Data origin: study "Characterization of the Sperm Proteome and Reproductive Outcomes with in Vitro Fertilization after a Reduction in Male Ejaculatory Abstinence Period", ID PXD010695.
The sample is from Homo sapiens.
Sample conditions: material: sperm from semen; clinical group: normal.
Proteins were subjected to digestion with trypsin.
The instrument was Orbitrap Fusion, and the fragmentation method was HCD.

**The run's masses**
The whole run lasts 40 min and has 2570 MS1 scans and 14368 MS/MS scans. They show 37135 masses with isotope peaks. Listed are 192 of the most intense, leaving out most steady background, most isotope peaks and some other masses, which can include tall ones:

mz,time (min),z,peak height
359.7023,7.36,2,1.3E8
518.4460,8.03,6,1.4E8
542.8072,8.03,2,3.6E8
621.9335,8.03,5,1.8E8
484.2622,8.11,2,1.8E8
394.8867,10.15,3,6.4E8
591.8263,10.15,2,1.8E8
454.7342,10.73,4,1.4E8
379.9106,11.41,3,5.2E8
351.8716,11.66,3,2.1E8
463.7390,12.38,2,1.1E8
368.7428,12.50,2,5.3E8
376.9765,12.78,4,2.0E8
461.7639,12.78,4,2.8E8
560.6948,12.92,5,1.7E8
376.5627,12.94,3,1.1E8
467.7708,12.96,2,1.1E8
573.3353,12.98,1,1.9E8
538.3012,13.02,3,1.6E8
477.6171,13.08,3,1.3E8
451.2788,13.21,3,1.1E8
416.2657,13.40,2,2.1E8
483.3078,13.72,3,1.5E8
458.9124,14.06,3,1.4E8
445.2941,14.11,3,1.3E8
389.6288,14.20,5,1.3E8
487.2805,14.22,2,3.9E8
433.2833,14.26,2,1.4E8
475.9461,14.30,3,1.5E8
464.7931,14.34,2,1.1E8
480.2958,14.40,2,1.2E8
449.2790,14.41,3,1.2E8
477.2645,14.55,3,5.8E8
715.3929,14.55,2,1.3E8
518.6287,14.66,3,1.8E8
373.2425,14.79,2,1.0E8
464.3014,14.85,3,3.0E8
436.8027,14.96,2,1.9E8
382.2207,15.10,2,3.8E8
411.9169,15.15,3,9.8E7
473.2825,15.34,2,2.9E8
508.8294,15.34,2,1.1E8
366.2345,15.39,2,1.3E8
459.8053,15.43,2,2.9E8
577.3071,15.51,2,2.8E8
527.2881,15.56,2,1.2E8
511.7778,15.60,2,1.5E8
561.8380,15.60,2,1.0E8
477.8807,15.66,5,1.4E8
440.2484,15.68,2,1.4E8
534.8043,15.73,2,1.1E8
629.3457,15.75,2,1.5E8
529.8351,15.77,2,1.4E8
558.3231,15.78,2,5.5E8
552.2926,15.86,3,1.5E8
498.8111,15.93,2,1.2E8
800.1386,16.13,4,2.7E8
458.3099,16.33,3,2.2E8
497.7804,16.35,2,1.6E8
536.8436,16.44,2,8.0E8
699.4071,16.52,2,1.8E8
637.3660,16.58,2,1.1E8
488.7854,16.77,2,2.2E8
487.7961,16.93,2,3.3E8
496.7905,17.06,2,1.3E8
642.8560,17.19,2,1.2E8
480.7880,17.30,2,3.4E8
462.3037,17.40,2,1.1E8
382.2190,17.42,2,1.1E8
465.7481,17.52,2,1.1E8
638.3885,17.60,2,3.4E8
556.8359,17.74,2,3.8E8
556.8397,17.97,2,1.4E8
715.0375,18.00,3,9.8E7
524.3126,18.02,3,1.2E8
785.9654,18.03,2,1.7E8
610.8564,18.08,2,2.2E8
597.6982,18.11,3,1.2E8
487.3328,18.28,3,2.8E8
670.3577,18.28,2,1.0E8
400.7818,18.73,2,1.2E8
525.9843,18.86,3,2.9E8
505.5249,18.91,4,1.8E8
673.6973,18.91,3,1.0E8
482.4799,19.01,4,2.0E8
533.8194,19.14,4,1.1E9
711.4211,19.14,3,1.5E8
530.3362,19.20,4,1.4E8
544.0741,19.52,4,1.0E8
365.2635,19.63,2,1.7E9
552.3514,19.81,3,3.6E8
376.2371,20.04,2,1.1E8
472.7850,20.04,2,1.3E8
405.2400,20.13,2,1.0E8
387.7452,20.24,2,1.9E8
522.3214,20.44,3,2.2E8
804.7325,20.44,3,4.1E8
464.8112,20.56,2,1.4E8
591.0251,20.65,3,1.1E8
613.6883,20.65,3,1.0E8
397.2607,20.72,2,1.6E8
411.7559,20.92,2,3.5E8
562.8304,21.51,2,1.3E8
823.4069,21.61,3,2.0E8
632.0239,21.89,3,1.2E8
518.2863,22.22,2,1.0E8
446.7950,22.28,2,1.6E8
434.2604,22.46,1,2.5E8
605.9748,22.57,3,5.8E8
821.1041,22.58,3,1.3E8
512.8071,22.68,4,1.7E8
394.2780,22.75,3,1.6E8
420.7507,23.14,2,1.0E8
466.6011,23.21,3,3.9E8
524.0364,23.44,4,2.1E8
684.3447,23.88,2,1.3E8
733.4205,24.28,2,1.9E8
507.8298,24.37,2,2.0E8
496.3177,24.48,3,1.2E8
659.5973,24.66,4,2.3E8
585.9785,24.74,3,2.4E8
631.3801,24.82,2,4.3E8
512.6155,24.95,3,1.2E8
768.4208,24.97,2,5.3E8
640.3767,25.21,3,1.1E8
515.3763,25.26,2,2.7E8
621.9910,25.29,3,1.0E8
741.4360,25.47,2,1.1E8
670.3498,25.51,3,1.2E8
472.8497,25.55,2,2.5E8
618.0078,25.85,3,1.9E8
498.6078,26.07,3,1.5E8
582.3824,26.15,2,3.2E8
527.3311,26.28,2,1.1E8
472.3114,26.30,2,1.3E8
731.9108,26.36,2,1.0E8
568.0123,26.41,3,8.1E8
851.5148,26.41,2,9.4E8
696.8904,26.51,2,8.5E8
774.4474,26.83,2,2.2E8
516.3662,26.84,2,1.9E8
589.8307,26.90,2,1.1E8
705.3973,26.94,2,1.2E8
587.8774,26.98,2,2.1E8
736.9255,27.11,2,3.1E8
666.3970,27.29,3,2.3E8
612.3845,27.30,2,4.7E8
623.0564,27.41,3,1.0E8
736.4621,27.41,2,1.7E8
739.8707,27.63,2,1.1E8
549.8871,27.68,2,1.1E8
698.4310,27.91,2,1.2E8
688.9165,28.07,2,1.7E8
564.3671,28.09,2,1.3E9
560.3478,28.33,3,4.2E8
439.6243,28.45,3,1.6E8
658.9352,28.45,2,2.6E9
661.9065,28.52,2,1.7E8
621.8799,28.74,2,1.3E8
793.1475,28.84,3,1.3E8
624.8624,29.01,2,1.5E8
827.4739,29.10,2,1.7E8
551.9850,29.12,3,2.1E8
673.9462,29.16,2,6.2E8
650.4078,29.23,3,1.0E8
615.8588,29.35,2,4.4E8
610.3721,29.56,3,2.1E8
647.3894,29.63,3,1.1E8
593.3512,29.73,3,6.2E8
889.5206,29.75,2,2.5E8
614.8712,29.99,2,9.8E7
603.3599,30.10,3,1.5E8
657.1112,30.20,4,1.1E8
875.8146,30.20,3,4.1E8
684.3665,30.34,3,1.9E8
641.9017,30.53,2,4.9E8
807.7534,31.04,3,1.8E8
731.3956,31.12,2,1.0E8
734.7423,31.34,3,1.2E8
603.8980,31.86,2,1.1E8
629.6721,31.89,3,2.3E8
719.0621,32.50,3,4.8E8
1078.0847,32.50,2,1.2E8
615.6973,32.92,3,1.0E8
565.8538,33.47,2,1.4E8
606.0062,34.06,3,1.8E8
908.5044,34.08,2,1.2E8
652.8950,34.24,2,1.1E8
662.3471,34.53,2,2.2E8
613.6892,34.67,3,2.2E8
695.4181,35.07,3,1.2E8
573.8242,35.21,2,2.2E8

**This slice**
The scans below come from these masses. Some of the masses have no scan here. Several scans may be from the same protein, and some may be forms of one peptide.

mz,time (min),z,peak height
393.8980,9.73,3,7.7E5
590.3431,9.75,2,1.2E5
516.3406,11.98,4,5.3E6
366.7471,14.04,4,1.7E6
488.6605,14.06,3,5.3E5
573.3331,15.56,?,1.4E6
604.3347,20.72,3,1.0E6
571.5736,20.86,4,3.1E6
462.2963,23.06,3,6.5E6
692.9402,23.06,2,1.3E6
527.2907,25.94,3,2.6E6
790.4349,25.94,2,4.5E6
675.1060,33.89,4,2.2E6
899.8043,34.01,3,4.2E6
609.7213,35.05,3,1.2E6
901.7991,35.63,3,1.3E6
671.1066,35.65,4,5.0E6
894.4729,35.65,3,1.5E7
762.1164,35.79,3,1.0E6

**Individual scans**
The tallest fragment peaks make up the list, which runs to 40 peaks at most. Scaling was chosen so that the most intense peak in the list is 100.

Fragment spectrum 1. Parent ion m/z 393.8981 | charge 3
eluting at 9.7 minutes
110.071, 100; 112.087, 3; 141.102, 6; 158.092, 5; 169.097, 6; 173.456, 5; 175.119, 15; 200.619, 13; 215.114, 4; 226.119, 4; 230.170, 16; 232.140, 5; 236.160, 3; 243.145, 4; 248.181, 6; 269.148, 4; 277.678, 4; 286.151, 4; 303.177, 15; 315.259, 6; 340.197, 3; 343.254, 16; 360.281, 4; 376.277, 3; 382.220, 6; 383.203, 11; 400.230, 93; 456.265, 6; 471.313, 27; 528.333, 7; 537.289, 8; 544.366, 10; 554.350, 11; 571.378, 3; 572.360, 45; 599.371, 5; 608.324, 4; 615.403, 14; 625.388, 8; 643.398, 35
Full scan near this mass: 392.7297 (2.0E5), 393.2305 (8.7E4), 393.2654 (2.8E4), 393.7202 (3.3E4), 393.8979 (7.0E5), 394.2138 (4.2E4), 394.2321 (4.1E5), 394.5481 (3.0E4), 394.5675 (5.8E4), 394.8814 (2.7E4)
Candidates:
- [TMT6plex]-IQTAHPAGR, very high
Marked peaks: 175.119 = y1, 232.140 = y2, 303.177 = y3, 400.230 = y4, 200.619 = y4++, 537.289 = y5, 269.148 = y5++, 608.324 = y6, 343.254 = b1, 471.313 = b2, 572.360 = b3, 643.398 = b4, 158.092 = y1-NH3, 215.114 = y2-NH3, 286.151 = y3-NH3, 383.203 = y4-NH3, 554.350 = b3-H2O, 625.388 = b4-H2O, 382.220 = b5-NH3++, 315.259 = a1, 544.366 = a3, 615.403 = a4, 141.102 = PA-CO internal, 169.097 = PA internal, 226.119 = PAG internal, 110.071 = immonium H, 112.087 = immonium R-NH3, 230.170 = tag ion

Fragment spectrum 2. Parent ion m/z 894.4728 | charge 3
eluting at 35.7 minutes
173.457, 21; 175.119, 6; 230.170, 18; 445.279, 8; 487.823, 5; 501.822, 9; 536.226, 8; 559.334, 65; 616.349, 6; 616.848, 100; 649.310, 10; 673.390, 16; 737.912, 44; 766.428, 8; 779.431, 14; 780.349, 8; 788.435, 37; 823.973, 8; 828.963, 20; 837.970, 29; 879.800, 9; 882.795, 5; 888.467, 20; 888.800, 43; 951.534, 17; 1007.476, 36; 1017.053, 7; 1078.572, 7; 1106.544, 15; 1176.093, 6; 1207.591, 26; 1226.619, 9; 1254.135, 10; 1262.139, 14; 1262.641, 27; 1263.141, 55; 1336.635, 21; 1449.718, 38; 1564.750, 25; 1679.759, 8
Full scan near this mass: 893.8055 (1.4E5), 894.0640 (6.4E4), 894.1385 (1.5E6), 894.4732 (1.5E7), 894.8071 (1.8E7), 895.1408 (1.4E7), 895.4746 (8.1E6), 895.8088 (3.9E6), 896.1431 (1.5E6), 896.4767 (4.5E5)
Candidates:
- [TMT6plex]-TSNK[TMT6plex]IDDIETVINMLC[Carbamidomethyl]NSR, very high
Marked peaks: 175.119 = y1, 536.226 = y4, 649.310 = y5, 780.349 = y6, 1007.476 = y8, 1106.544 = y9, 1207.591 = y10, 1336.635 = y11, 1449.718 = y12, 1564.750 = y13, 1679.759 = y14, 1176.093 = y18++, 445.279 = b4++, 501.822 = b5++, 559.334 = b6++, 616.848 = b7++, 673.390 = b8++, 737.912 = b9++, 788.435 = b10++, 837.970 = b11++, 951.534 = b13++, 1017.053 = b14++, 779.431 = b10-H2O++, 828.963 = b11-H2O++, 888.467 = p-H2O+++, 888.800 = p-NH3+++, 230.170 = tag ion

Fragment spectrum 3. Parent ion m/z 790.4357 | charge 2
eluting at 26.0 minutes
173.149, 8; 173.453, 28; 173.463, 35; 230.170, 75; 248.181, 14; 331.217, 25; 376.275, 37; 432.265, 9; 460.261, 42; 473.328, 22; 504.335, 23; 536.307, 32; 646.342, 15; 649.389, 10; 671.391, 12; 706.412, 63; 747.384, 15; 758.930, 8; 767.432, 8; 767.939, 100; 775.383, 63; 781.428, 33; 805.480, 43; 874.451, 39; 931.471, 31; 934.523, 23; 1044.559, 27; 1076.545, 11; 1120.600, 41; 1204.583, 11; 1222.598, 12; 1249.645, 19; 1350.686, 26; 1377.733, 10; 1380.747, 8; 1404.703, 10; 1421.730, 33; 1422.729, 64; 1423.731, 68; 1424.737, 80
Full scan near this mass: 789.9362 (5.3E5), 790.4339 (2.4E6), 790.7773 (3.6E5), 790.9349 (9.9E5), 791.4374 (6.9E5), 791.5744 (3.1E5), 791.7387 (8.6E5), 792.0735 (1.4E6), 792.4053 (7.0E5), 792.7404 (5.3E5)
Candidates:
- [TMT6plex]-TEWEVGIC[Carbamidomethyl]K[TMT6plex], very high
Marked peaks: 376.275 = y1, 536.307 = y2, 649.389 = y3, 706.412 = y4, 805.480 = y5, 934.523 = y6, 1120.600 = y7, 1249.645 = y8, 331.217 = b1, 460.261 = b2, 646.342 = b3, 775.383 = b4, 874.451 = b5, 931.471 = b6, 1044.559 = b7, 1204.583 = b8, 432.265 = a2, 747.384 = a4, 781.428 = p-H2O++, 230.170 = tag ion

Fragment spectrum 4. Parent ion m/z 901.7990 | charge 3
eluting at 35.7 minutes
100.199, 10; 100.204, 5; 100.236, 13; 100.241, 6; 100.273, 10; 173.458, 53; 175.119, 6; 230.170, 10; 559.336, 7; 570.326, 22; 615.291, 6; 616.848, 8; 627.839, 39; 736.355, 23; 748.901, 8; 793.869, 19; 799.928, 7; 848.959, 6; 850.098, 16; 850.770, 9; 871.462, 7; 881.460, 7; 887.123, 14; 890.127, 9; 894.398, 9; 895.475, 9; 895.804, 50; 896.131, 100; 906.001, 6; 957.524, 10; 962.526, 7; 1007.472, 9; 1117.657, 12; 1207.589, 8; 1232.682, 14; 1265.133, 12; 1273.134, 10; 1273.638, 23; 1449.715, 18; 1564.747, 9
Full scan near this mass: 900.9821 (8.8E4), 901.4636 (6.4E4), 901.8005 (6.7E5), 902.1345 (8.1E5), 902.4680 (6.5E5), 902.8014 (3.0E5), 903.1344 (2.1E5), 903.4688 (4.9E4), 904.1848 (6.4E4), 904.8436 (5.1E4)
Candidates:
- [TMT6plex]-TSNK[TMT6plex]IDDIETVINMLC[Carbamidomethyl]NSR and a sodium ion in place of a proton (+21.982 Da), position not fixed by the fragments, low
Marked peaks: 175.119 = y1, 894.398 = y7, 1007.472 = y8, 1207.589 = y10, 1449.715 = y12, 793.869 = y13++, 1117.657 = b6, 559.336 = b6++, 627.839 = b7++, 748.901 = b9++, 848.959 = b11++, 962.526 = b13++, 1265.133 = b18++, 895.804 = p-H2O+++, 896.131 = p-NH3+++, 230.170 = tag ion

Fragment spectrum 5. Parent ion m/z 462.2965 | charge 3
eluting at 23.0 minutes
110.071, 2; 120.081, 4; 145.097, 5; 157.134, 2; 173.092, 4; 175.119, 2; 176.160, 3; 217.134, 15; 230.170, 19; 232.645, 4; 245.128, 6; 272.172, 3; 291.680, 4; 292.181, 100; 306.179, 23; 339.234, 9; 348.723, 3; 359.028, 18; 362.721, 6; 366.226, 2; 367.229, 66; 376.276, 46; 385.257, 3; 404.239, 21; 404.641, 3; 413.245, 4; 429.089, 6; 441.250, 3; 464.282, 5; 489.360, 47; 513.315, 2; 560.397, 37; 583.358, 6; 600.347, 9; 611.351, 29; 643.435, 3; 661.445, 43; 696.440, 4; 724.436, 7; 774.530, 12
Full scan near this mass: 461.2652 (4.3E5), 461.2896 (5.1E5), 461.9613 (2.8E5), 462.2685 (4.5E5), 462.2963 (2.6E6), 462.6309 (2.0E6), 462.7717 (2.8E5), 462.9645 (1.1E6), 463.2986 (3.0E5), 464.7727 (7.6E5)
Candidates:
- [TMT6plex]-HPFLTALK[TMT6plex], very high
Marked peaks: 376.276 = y1, 489.360 = y2, 560.397 = y3, 661.445 = y4, 774.530 = y5, 367.229 = b1, 464.282 = b2, 232.645 = b2++, 611.351 = b3, 306.179 = b3++, 724.436 = b4, 362.721 = b4++, 413.245 = b5++, 643.435 = y4-H2O, 404.239 = b5-H2O++, 339.234 = a1, 583.358 = a3, 696.440 = a4, 145.097 = TA-CO internal, 173.092 = TA internal, 217.134 = PF-CO internal, 245.128 = PF internal, 110.071 = immonium H, 120.081 = immonium F, 230.170 = tag ion

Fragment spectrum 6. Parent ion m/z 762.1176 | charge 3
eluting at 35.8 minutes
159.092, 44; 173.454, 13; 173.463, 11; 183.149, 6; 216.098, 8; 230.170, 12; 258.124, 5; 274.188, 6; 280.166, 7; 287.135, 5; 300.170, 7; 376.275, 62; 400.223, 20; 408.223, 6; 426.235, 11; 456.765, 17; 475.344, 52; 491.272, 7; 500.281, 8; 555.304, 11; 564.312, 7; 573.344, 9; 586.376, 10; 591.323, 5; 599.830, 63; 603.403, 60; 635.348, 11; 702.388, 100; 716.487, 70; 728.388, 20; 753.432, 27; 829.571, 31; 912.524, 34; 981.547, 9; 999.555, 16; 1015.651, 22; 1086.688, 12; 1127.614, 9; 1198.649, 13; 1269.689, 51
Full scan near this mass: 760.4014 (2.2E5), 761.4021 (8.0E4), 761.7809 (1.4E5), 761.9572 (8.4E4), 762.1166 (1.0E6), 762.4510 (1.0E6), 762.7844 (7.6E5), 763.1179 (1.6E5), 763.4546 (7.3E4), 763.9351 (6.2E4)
Candidates:
- [TMT6plex]-ETLEPLSQAAWLLQVK[TMT6plex], very high
Marked peaks: 376.275 = y1, 475.344 = y2, 603.403 = y3, 716.487 = y4, 829.571 = y5, 1015.651 = y6, 1086.688 = y7, 573.344 = b3, 702.388 = b4, 912.524 = b6, 999.555 = b7, 1127.614 = b8, 1198.649 = b9, 1269.689 = b10, 586.376 = y3-NH3, 981.547 = b7-H2O, 216.098 = SQ internal, 258.124 = AW internal, 287.135 = SQA internal, 300.170 = WL internal, 426.235 = PLSQ internal, 159.092 = immonium W, 230.170 = tag ion

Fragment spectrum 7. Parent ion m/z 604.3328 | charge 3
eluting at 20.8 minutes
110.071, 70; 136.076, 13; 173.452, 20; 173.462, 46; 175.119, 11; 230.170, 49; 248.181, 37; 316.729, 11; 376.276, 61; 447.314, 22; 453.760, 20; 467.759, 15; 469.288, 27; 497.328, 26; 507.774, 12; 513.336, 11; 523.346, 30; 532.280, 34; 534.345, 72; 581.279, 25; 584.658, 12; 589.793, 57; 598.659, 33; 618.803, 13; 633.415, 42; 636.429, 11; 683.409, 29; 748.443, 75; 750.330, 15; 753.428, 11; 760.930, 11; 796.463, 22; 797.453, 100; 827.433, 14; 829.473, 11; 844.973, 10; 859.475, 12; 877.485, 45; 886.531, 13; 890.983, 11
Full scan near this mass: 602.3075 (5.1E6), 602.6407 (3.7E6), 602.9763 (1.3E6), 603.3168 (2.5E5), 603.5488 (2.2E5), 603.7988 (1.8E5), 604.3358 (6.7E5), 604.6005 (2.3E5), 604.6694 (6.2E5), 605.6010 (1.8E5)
Candidates:
- [TMT6plex]-GPLWNHEDVSAK[TMT6plex], very high
Marked peaks: 376.276 = y1, 447.314 = y2, 534.345 = y3, 633.415 = y4, 748.443 = y5, 877.485 = y6, 507.774 = y7++, 497.328 = b3, 683.409 = b4, 797.453 = b5, 467.759 = b6++, 532.280 = b7++, 589.793 = b8++, 859.475 = y6-H2O, 581.279 = b8-NH3++, 598.659 = p-NH3+++, 110.071 = immonium H, 230.170 = tag ion

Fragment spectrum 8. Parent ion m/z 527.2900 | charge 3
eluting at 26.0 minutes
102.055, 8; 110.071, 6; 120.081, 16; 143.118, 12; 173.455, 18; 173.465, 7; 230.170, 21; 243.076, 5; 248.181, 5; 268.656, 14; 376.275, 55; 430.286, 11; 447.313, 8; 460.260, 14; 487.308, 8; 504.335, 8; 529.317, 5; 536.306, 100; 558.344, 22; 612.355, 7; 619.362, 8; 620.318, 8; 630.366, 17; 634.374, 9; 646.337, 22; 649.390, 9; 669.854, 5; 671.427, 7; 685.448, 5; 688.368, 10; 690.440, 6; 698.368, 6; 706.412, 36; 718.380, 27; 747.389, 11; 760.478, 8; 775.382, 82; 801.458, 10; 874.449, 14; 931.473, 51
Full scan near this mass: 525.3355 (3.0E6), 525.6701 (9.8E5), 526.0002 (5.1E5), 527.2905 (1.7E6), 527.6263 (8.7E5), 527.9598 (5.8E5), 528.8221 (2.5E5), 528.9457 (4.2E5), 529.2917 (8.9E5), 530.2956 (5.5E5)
The same neutral mass as scan 3, in a different charge state and at about the same time. The peaks in common include scan 3's b3, b4, b5, b6, y1, y2, y3 and y4.
Candidates:
- [TMT6plex]-TEWEVGIC[Carbamidomethyl]K[TMT6plex], very high
Marked peaks: 376.275 = y1, 536.306 = y2, 268.656 = y2++, 649.390 = y3, 706.412 = y4, 460.260 = b2, 646.337 = b3, 775.382 = b4, 874.449 = b5, 931.473 = b6, 747.389 = a4, 102.055 = immonium E, 230.170 = tag ion

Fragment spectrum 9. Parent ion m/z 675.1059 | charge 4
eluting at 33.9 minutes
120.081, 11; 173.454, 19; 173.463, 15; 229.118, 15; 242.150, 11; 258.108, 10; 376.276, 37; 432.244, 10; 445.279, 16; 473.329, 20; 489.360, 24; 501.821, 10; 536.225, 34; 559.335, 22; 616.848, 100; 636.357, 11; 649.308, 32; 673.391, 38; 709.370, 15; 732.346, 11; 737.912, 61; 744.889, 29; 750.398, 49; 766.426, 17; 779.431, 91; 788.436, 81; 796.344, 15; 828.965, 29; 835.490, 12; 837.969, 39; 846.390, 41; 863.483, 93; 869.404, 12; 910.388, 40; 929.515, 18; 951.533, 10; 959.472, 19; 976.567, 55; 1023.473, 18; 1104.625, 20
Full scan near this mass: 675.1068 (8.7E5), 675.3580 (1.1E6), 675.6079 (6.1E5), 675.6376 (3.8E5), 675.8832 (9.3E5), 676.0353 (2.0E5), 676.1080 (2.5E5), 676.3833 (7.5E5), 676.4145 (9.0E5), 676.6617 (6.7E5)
Relative to scan 2, this peptide measures about 16.00 Da heavier. The peaks in common include that scan's b7++, b8++, b9++, b10++, b11++, b13++, y4 and y5. Shifted by that mass: that scan's y6 to 796.344, y8 to 1023.473.
Candidates:
- [TMT6plex]-TSNK[TMT6plex]IDDIETVINM[Oxidation]LC[Carbamidomethyl]NSR, very high
Marked peaks: 536.225 = y4, 649.308 = y5, 796.344 = y6, 910.388 = y7, 1023.473 = y8, 445.279 = b4++, 501.821 = b5++, 559.335 = b6++, 616.848 = b7++, 673.391 = b8++, 737.912 = b9++, 788.436 = b10++, 837.969 = b11++, 951.533 = b13++, 732.346 = y6-CH4SO, 846.390 = y7-CH4SO, 959.472 = y8-CH4SO, 779.431 = b10-H2O++, 828.965 = b11-H2O++, 229.118 = ID internal

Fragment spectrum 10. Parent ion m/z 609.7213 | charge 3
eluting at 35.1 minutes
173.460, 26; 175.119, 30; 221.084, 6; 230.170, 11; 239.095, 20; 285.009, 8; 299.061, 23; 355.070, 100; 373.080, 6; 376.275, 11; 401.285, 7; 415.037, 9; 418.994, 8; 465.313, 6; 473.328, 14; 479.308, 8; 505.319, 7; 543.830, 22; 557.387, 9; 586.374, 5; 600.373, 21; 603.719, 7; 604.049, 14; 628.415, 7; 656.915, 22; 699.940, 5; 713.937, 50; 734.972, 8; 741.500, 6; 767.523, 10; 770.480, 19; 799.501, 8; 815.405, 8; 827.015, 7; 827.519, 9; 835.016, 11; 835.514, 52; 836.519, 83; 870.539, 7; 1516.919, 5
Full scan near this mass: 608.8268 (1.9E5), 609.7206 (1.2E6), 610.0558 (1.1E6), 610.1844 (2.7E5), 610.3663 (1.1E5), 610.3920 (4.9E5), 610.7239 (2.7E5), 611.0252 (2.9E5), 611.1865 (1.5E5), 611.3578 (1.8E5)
Candidates:
- [TMT6plex]-EK[TMT6plex]LQEILNLLR, very high
Marked peaks: 175.119 = y1, 401.285 = y3, 628.415 = y5, 741.500 = y6, 870.539 = y7, 734.972 = y10++, 479.308 = b4++, 543.830 = b5++, 600.373 = b6++, 656.915 = b7++, 713.937 = b8++, 770.480 = b9++, 827.015 = b10++, 603.719 = p-H2O+++, 604.049 = p-NH3+++, 230.170 = tag ion, 827.519 = b10++ isotope

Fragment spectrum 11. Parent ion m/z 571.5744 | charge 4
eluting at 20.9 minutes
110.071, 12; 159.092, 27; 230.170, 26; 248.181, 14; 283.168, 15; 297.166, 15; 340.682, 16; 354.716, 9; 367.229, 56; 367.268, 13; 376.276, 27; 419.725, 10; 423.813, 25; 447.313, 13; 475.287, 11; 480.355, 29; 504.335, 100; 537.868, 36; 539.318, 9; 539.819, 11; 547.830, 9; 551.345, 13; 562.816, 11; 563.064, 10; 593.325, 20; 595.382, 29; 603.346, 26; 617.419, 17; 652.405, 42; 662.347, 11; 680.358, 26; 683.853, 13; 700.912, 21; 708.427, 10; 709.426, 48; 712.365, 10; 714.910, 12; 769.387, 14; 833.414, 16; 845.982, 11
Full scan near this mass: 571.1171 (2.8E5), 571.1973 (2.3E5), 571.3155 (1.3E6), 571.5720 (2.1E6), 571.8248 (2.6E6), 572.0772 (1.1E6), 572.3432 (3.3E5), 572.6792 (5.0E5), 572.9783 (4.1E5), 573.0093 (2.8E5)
Candidates:
- [TMT6plex]-HPESWNNDDILK[TMT6plex]K[TMT6plex], very high
Marked peaks: 376.276 = y1, 367.268 = y2++, 423.813 = y3++, 480.355 = y4++, 537.868 = y5++, 595.382 = y6++, 652.405 = y7++, 709.426 = y8++, 845.982 = y10++, 367.229 = b1, 593.325 = b3, 297.166 = b3++, 680.358 = b4, 340.682 = b4++, 700.912 = y8-NH3++, 662.347 = b4-H2O, 110.071 = immonium H, 159.092 = immonium W, 230.170 = tag ion

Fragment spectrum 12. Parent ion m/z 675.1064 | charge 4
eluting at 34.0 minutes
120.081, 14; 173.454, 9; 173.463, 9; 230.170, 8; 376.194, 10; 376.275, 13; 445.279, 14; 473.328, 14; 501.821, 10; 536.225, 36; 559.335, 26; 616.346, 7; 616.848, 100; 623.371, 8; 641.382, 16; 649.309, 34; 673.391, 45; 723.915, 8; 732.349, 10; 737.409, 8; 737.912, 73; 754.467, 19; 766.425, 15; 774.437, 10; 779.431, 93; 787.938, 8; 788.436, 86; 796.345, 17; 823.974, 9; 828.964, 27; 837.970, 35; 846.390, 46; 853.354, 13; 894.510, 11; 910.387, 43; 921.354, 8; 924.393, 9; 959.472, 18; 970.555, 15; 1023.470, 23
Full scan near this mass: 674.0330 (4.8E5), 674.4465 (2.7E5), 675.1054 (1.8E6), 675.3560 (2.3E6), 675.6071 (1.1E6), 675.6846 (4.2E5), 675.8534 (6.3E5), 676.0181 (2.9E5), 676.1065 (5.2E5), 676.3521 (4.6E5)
The same precursor as scan 9 and at about the same time. Recurring here: scan 9's b9++, b10++, b11++, y4, y5, y6, y7 and y8.
Candidates:
- [TMT6plex]-TSNK[TMT6plex]IDDIETVINM[Oxidation]LC[Carbamidomethyl]NSR, very high
Marked peaks: 376.194 = y3, 536.225 = y4, 649.309 = y5, 796.345 = y6, 910.387 = y7, 1023.470 = y8, 445.279 = b4++, 501.821 = b5++, 559.335 = b6++, 616.848 = b7++, 673.391 = b8++, 737.912 = b9++, 788.436 = b10++, 837.970 = b11++, 894.510 = b12++, 732.349 = y6-CH4SO, 846.390 = y7-CH4SO, 959.472 = y8-CH4SO, 779.431 = b10-H2O++, 828.964 = b11-H2O++, 230.170 = tag ion

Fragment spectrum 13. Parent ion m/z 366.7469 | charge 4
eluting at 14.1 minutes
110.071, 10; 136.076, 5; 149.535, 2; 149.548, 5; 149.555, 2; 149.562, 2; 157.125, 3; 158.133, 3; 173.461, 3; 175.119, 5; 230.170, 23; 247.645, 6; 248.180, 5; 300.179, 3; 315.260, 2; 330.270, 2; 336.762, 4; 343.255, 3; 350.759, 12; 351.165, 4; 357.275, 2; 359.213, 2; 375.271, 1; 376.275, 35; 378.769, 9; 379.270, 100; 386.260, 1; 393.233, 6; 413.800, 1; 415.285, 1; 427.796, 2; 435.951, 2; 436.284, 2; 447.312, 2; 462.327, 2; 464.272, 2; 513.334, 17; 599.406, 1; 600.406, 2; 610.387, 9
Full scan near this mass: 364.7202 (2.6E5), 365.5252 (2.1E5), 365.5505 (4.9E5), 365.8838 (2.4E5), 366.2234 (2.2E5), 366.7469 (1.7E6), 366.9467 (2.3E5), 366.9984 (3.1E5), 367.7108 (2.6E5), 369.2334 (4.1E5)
Candidates:
- [TMT6plex]-LK[TMT6plex]GPPHK[TMT6plex], very high
Marked peaks: 376.275 = y1, 513.334 = y2, 610.387 = y3, 343.255 = b1, 350.759 = b2++, 379.270 = b3++, 427.796 = b4++, 315.260 = a1, 415.285 = K[TMT6plex]G internal, 110.071 = immonium H, 230.170 = tag ion

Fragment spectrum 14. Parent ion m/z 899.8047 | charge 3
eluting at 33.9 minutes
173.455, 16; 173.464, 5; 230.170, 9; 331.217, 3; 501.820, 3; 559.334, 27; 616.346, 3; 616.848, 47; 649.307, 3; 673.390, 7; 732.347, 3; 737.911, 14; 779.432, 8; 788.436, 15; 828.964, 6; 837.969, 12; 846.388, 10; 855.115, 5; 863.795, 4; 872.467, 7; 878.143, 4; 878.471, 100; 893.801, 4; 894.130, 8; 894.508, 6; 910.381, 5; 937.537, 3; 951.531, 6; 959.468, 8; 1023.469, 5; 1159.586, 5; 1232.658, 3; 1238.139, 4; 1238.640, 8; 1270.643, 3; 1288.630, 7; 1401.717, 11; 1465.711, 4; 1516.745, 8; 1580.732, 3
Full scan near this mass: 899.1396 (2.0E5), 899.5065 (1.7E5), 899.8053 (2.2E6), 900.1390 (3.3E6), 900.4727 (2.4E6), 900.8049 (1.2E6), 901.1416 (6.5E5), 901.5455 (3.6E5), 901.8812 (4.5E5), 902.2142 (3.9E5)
The same neutral mass as scan 9, at another charge and at about the same time. Shared peaks include scan 9's b8++, b9++, b10++, b11++, b13++, y5, y7 and y8.
Candidates:
- [TMT6plex]-TSNK[TMT6plex]IDDIETVINM[Oxidation]LC[Carbamidomethyl]NSR, very high
Marked peaks: 649.307 = y5, 910.381 = y7, 1023.469 = y8, 1465.711 = y12, 1580.732 = y13, 331.217 = b1, 501.820 = b5++, 559.334 = b6++, 616.848 = b7++, 673.390 = b8++, 737.911 = b9++, 788.436 = b10++, 837.969 = b11++, 894.508 = b12++, 951.531 = b13++, 732.347 = y6-CH4SO, 846.388 = y7-CH4SO, 959.468 = y8-CH4SO, 1159.586 = y10-CH4SO, 1288.630 = y11-CH4SO, 1401.717 = y12-CH4SO, 1516.745 = y13-CH4SO, 779.432 = b10-H2O++, 828.964 = b11-H2O++, 878.471 = p-CH4SO+++, 893.801 = p-H2O+++, 894.130 = p-NH3+++, 230.170 = tag ion

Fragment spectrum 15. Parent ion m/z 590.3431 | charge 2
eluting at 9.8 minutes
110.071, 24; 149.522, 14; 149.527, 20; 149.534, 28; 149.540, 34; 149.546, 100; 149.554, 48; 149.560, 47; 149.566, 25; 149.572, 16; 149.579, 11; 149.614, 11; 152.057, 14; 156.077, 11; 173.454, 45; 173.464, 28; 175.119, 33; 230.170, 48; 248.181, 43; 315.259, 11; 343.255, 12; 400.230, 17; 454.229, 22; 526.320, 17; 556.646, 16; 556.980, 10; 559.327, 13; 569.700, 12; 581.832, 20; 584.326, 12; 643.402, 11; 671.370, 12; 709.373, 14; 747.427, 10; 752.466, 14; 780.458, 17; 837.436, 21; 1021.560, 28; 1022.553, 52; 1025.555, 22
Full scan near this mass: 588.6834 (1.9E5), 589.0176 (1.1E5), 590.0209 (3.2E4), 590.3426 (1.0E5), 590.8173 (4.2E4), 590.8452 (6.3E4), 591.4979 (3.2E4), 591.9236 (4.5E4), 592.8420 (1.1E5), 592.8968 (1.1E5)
The same neutral mass as scan 1, in a different charge state and at about the same time. The peaks in common include that scan's b1, b4, y1 and y4.
Candidates:
- [TMT6plex]-IQTAHPAGR, very high
Marked peaks: 175.119 = y1, 400.230 = y4, 709.373 = y7, 837.436 = y8, 343.255 = b1, 643.402 = b4, 780.458 = b5, 315.259 = a1, 752.466 = a5, 581.832 = p-NH3++, 110.071 = immonium H, 230.170 = tag ion

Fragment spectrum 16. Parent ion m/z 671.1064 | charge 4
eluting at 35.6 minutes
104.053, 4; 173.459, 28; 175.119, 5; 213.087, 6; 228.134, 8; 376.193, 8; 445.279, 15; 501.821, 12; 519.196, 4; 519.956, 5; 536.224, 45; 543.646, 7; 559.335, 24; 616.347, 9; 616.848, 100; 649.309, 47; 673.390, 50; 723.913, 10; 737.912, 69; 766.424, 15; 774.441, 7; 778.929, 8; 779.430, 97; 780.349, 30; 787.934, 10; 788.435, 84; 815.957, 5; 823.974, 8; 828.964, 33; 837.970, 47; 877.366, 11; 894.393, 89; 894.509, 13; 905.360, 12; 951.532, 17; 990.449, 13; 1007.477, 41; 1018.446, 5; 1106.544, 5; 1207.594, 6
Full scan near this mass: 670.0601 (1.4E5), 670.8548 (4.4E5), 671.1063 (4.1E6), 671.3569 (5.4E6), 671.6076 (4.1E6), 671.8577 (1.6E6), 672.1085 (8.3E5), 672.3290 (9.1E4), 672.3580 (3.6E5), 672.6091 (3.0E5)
Same neutral mass as scan 2, at another charge and at about the same time. Shared peaks include that scan's b13++, y1, y4, y5, y6, y8, y9 and y10.
Candidates:
- [TMT6plex]-TSNK[TMT6plex]IDDIETVINMLC[Carbamidomethyl]NSR, very high
Marked peaks: 175.119 = y1, 376.193 = y3, 536.224 = y4, 649.309 = y5, 780.349 = y6, 894.393 = y7, 1007.477 = y8, 1106.544 = y9, 1207.594 = y10, 445.279 = b4++, 501.821 = b5++, 559.335 = b6++, 616.848 = b7++, 673.390 = b8++, 737.912 = b9++, 788.435 = b10++, 837.970 = b11++, 894.509 = b12++, 951.532 = b13++, 519.196 = y4-NH3, 877.366 = y7-NH3, 990.449 = y8-NH3, 779.430 = b10-H2O++, 828.964 = b11-H2O++, 228.134 = IN internal, 104.053 = immonium M

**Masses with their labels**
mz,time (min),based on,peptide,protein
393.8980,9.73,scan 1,[TMT6plex]-IQTAHPAGR,FRYL
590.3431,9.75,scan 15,[TMT6plex]-IQTAHPAGR,FRYL
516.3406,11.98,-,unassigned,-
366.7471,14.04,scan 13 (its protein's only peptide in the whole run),[TMT6plex]-LK[TMT6plex]GPPHK[TMT6plex],PANK4 (rests on one peptide)
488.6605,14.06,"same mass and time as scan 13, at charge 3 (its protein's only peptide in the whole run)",[TMT6plex]-LK[TMT6plex]GPPHK[TMT6plex],PANK4 (rests on one peptide)
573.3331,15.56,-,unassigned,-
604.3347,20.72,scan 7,[TMT6plex]-GPLWNHEDVSAK[TMT6plex],FRYL
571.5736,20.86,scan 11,[TMT6plex]-HPESWNNDDILK[TMT6plex]K[TMT6plex],SPESP1
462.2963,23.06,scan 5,[TMT6plex]-HPFLTALK[TMT6plex],AKT1 (or a close relative)
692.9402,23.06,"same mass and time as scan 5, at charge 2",[TMT6plex]-HPFLTALK[TMT6plex],AKT1 (or a close relative)
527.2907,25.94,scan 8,[TMT6plex]-TEWEVGIC[Carbamidomethyl]K[TMT6plex],TRIML1
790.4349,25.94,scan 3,[TMT6plex]-TEWEVGIC[Carbamidomethyl]K[TMT6plex],TRIML1
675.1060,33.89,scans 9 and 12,[TMT6plex]-TSNK[TMT6plex]IDDIETVINM[Oxidation]LC[Carbamidomethyl]NSR,SPESP1
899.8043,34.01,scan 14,[TMT6plex]-TSNK[TMT6plex]IDDIETVINM[Oxidation]LC[Carbamidomethyl]NSR,SPESP1
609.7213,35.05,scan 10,[TMT6plex]-EK[TMT6plex]LQEILNLLR,TRIML1
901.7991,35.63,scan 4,"[TMT6plex]-TSNK[TMT6plex]IDDIETVINMLC[Carbamidomethyl]NSR, carrying a sodium ion in place of a proton (+21.982 Da) at an undetermined site (only a guess)","SPESP1, if the peptide is right"
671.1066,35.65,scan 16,[TMT6plex]-TSNK[TMT6plex]IDDIETVINMLC[Carbamidomethyl]NSR,SPESP1
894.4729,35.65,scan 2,[TMT6plex]-TSNK[TMT6plex]IDDIETVINMLC[Carbamidomethyl]NSR,SPESP1
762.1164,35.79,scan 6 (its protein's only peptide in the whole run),[TMT6plex]-ETLEPLSQAAWLLQVK[TMT6plex],MYO5C (rests on one peptide)

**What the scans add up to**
- Scans 1, 7 and 15: 2 peptides of Protein furry homolog-like (FRYL, O94915). These scans cover residues 1294-1302 and 1763-1774 of its 3013 residues.
- Scans 2, 9, 11, 12, 14 and 16: 2 peptides of Sperm equatorial segment protein 1 (SPESP1, Q6UW49). These scans cover residues 217-229 and 289-307 of its 350 residues. Scan 4 may belong here too.
- Scans 3, 8 and 10: 2 peptides of Probable E3 ubiquitin-protein ligase TRIML1 (TRIML1, Q8N9V2). These scans cover residues 137-147 and 351-359 of its 468 residues.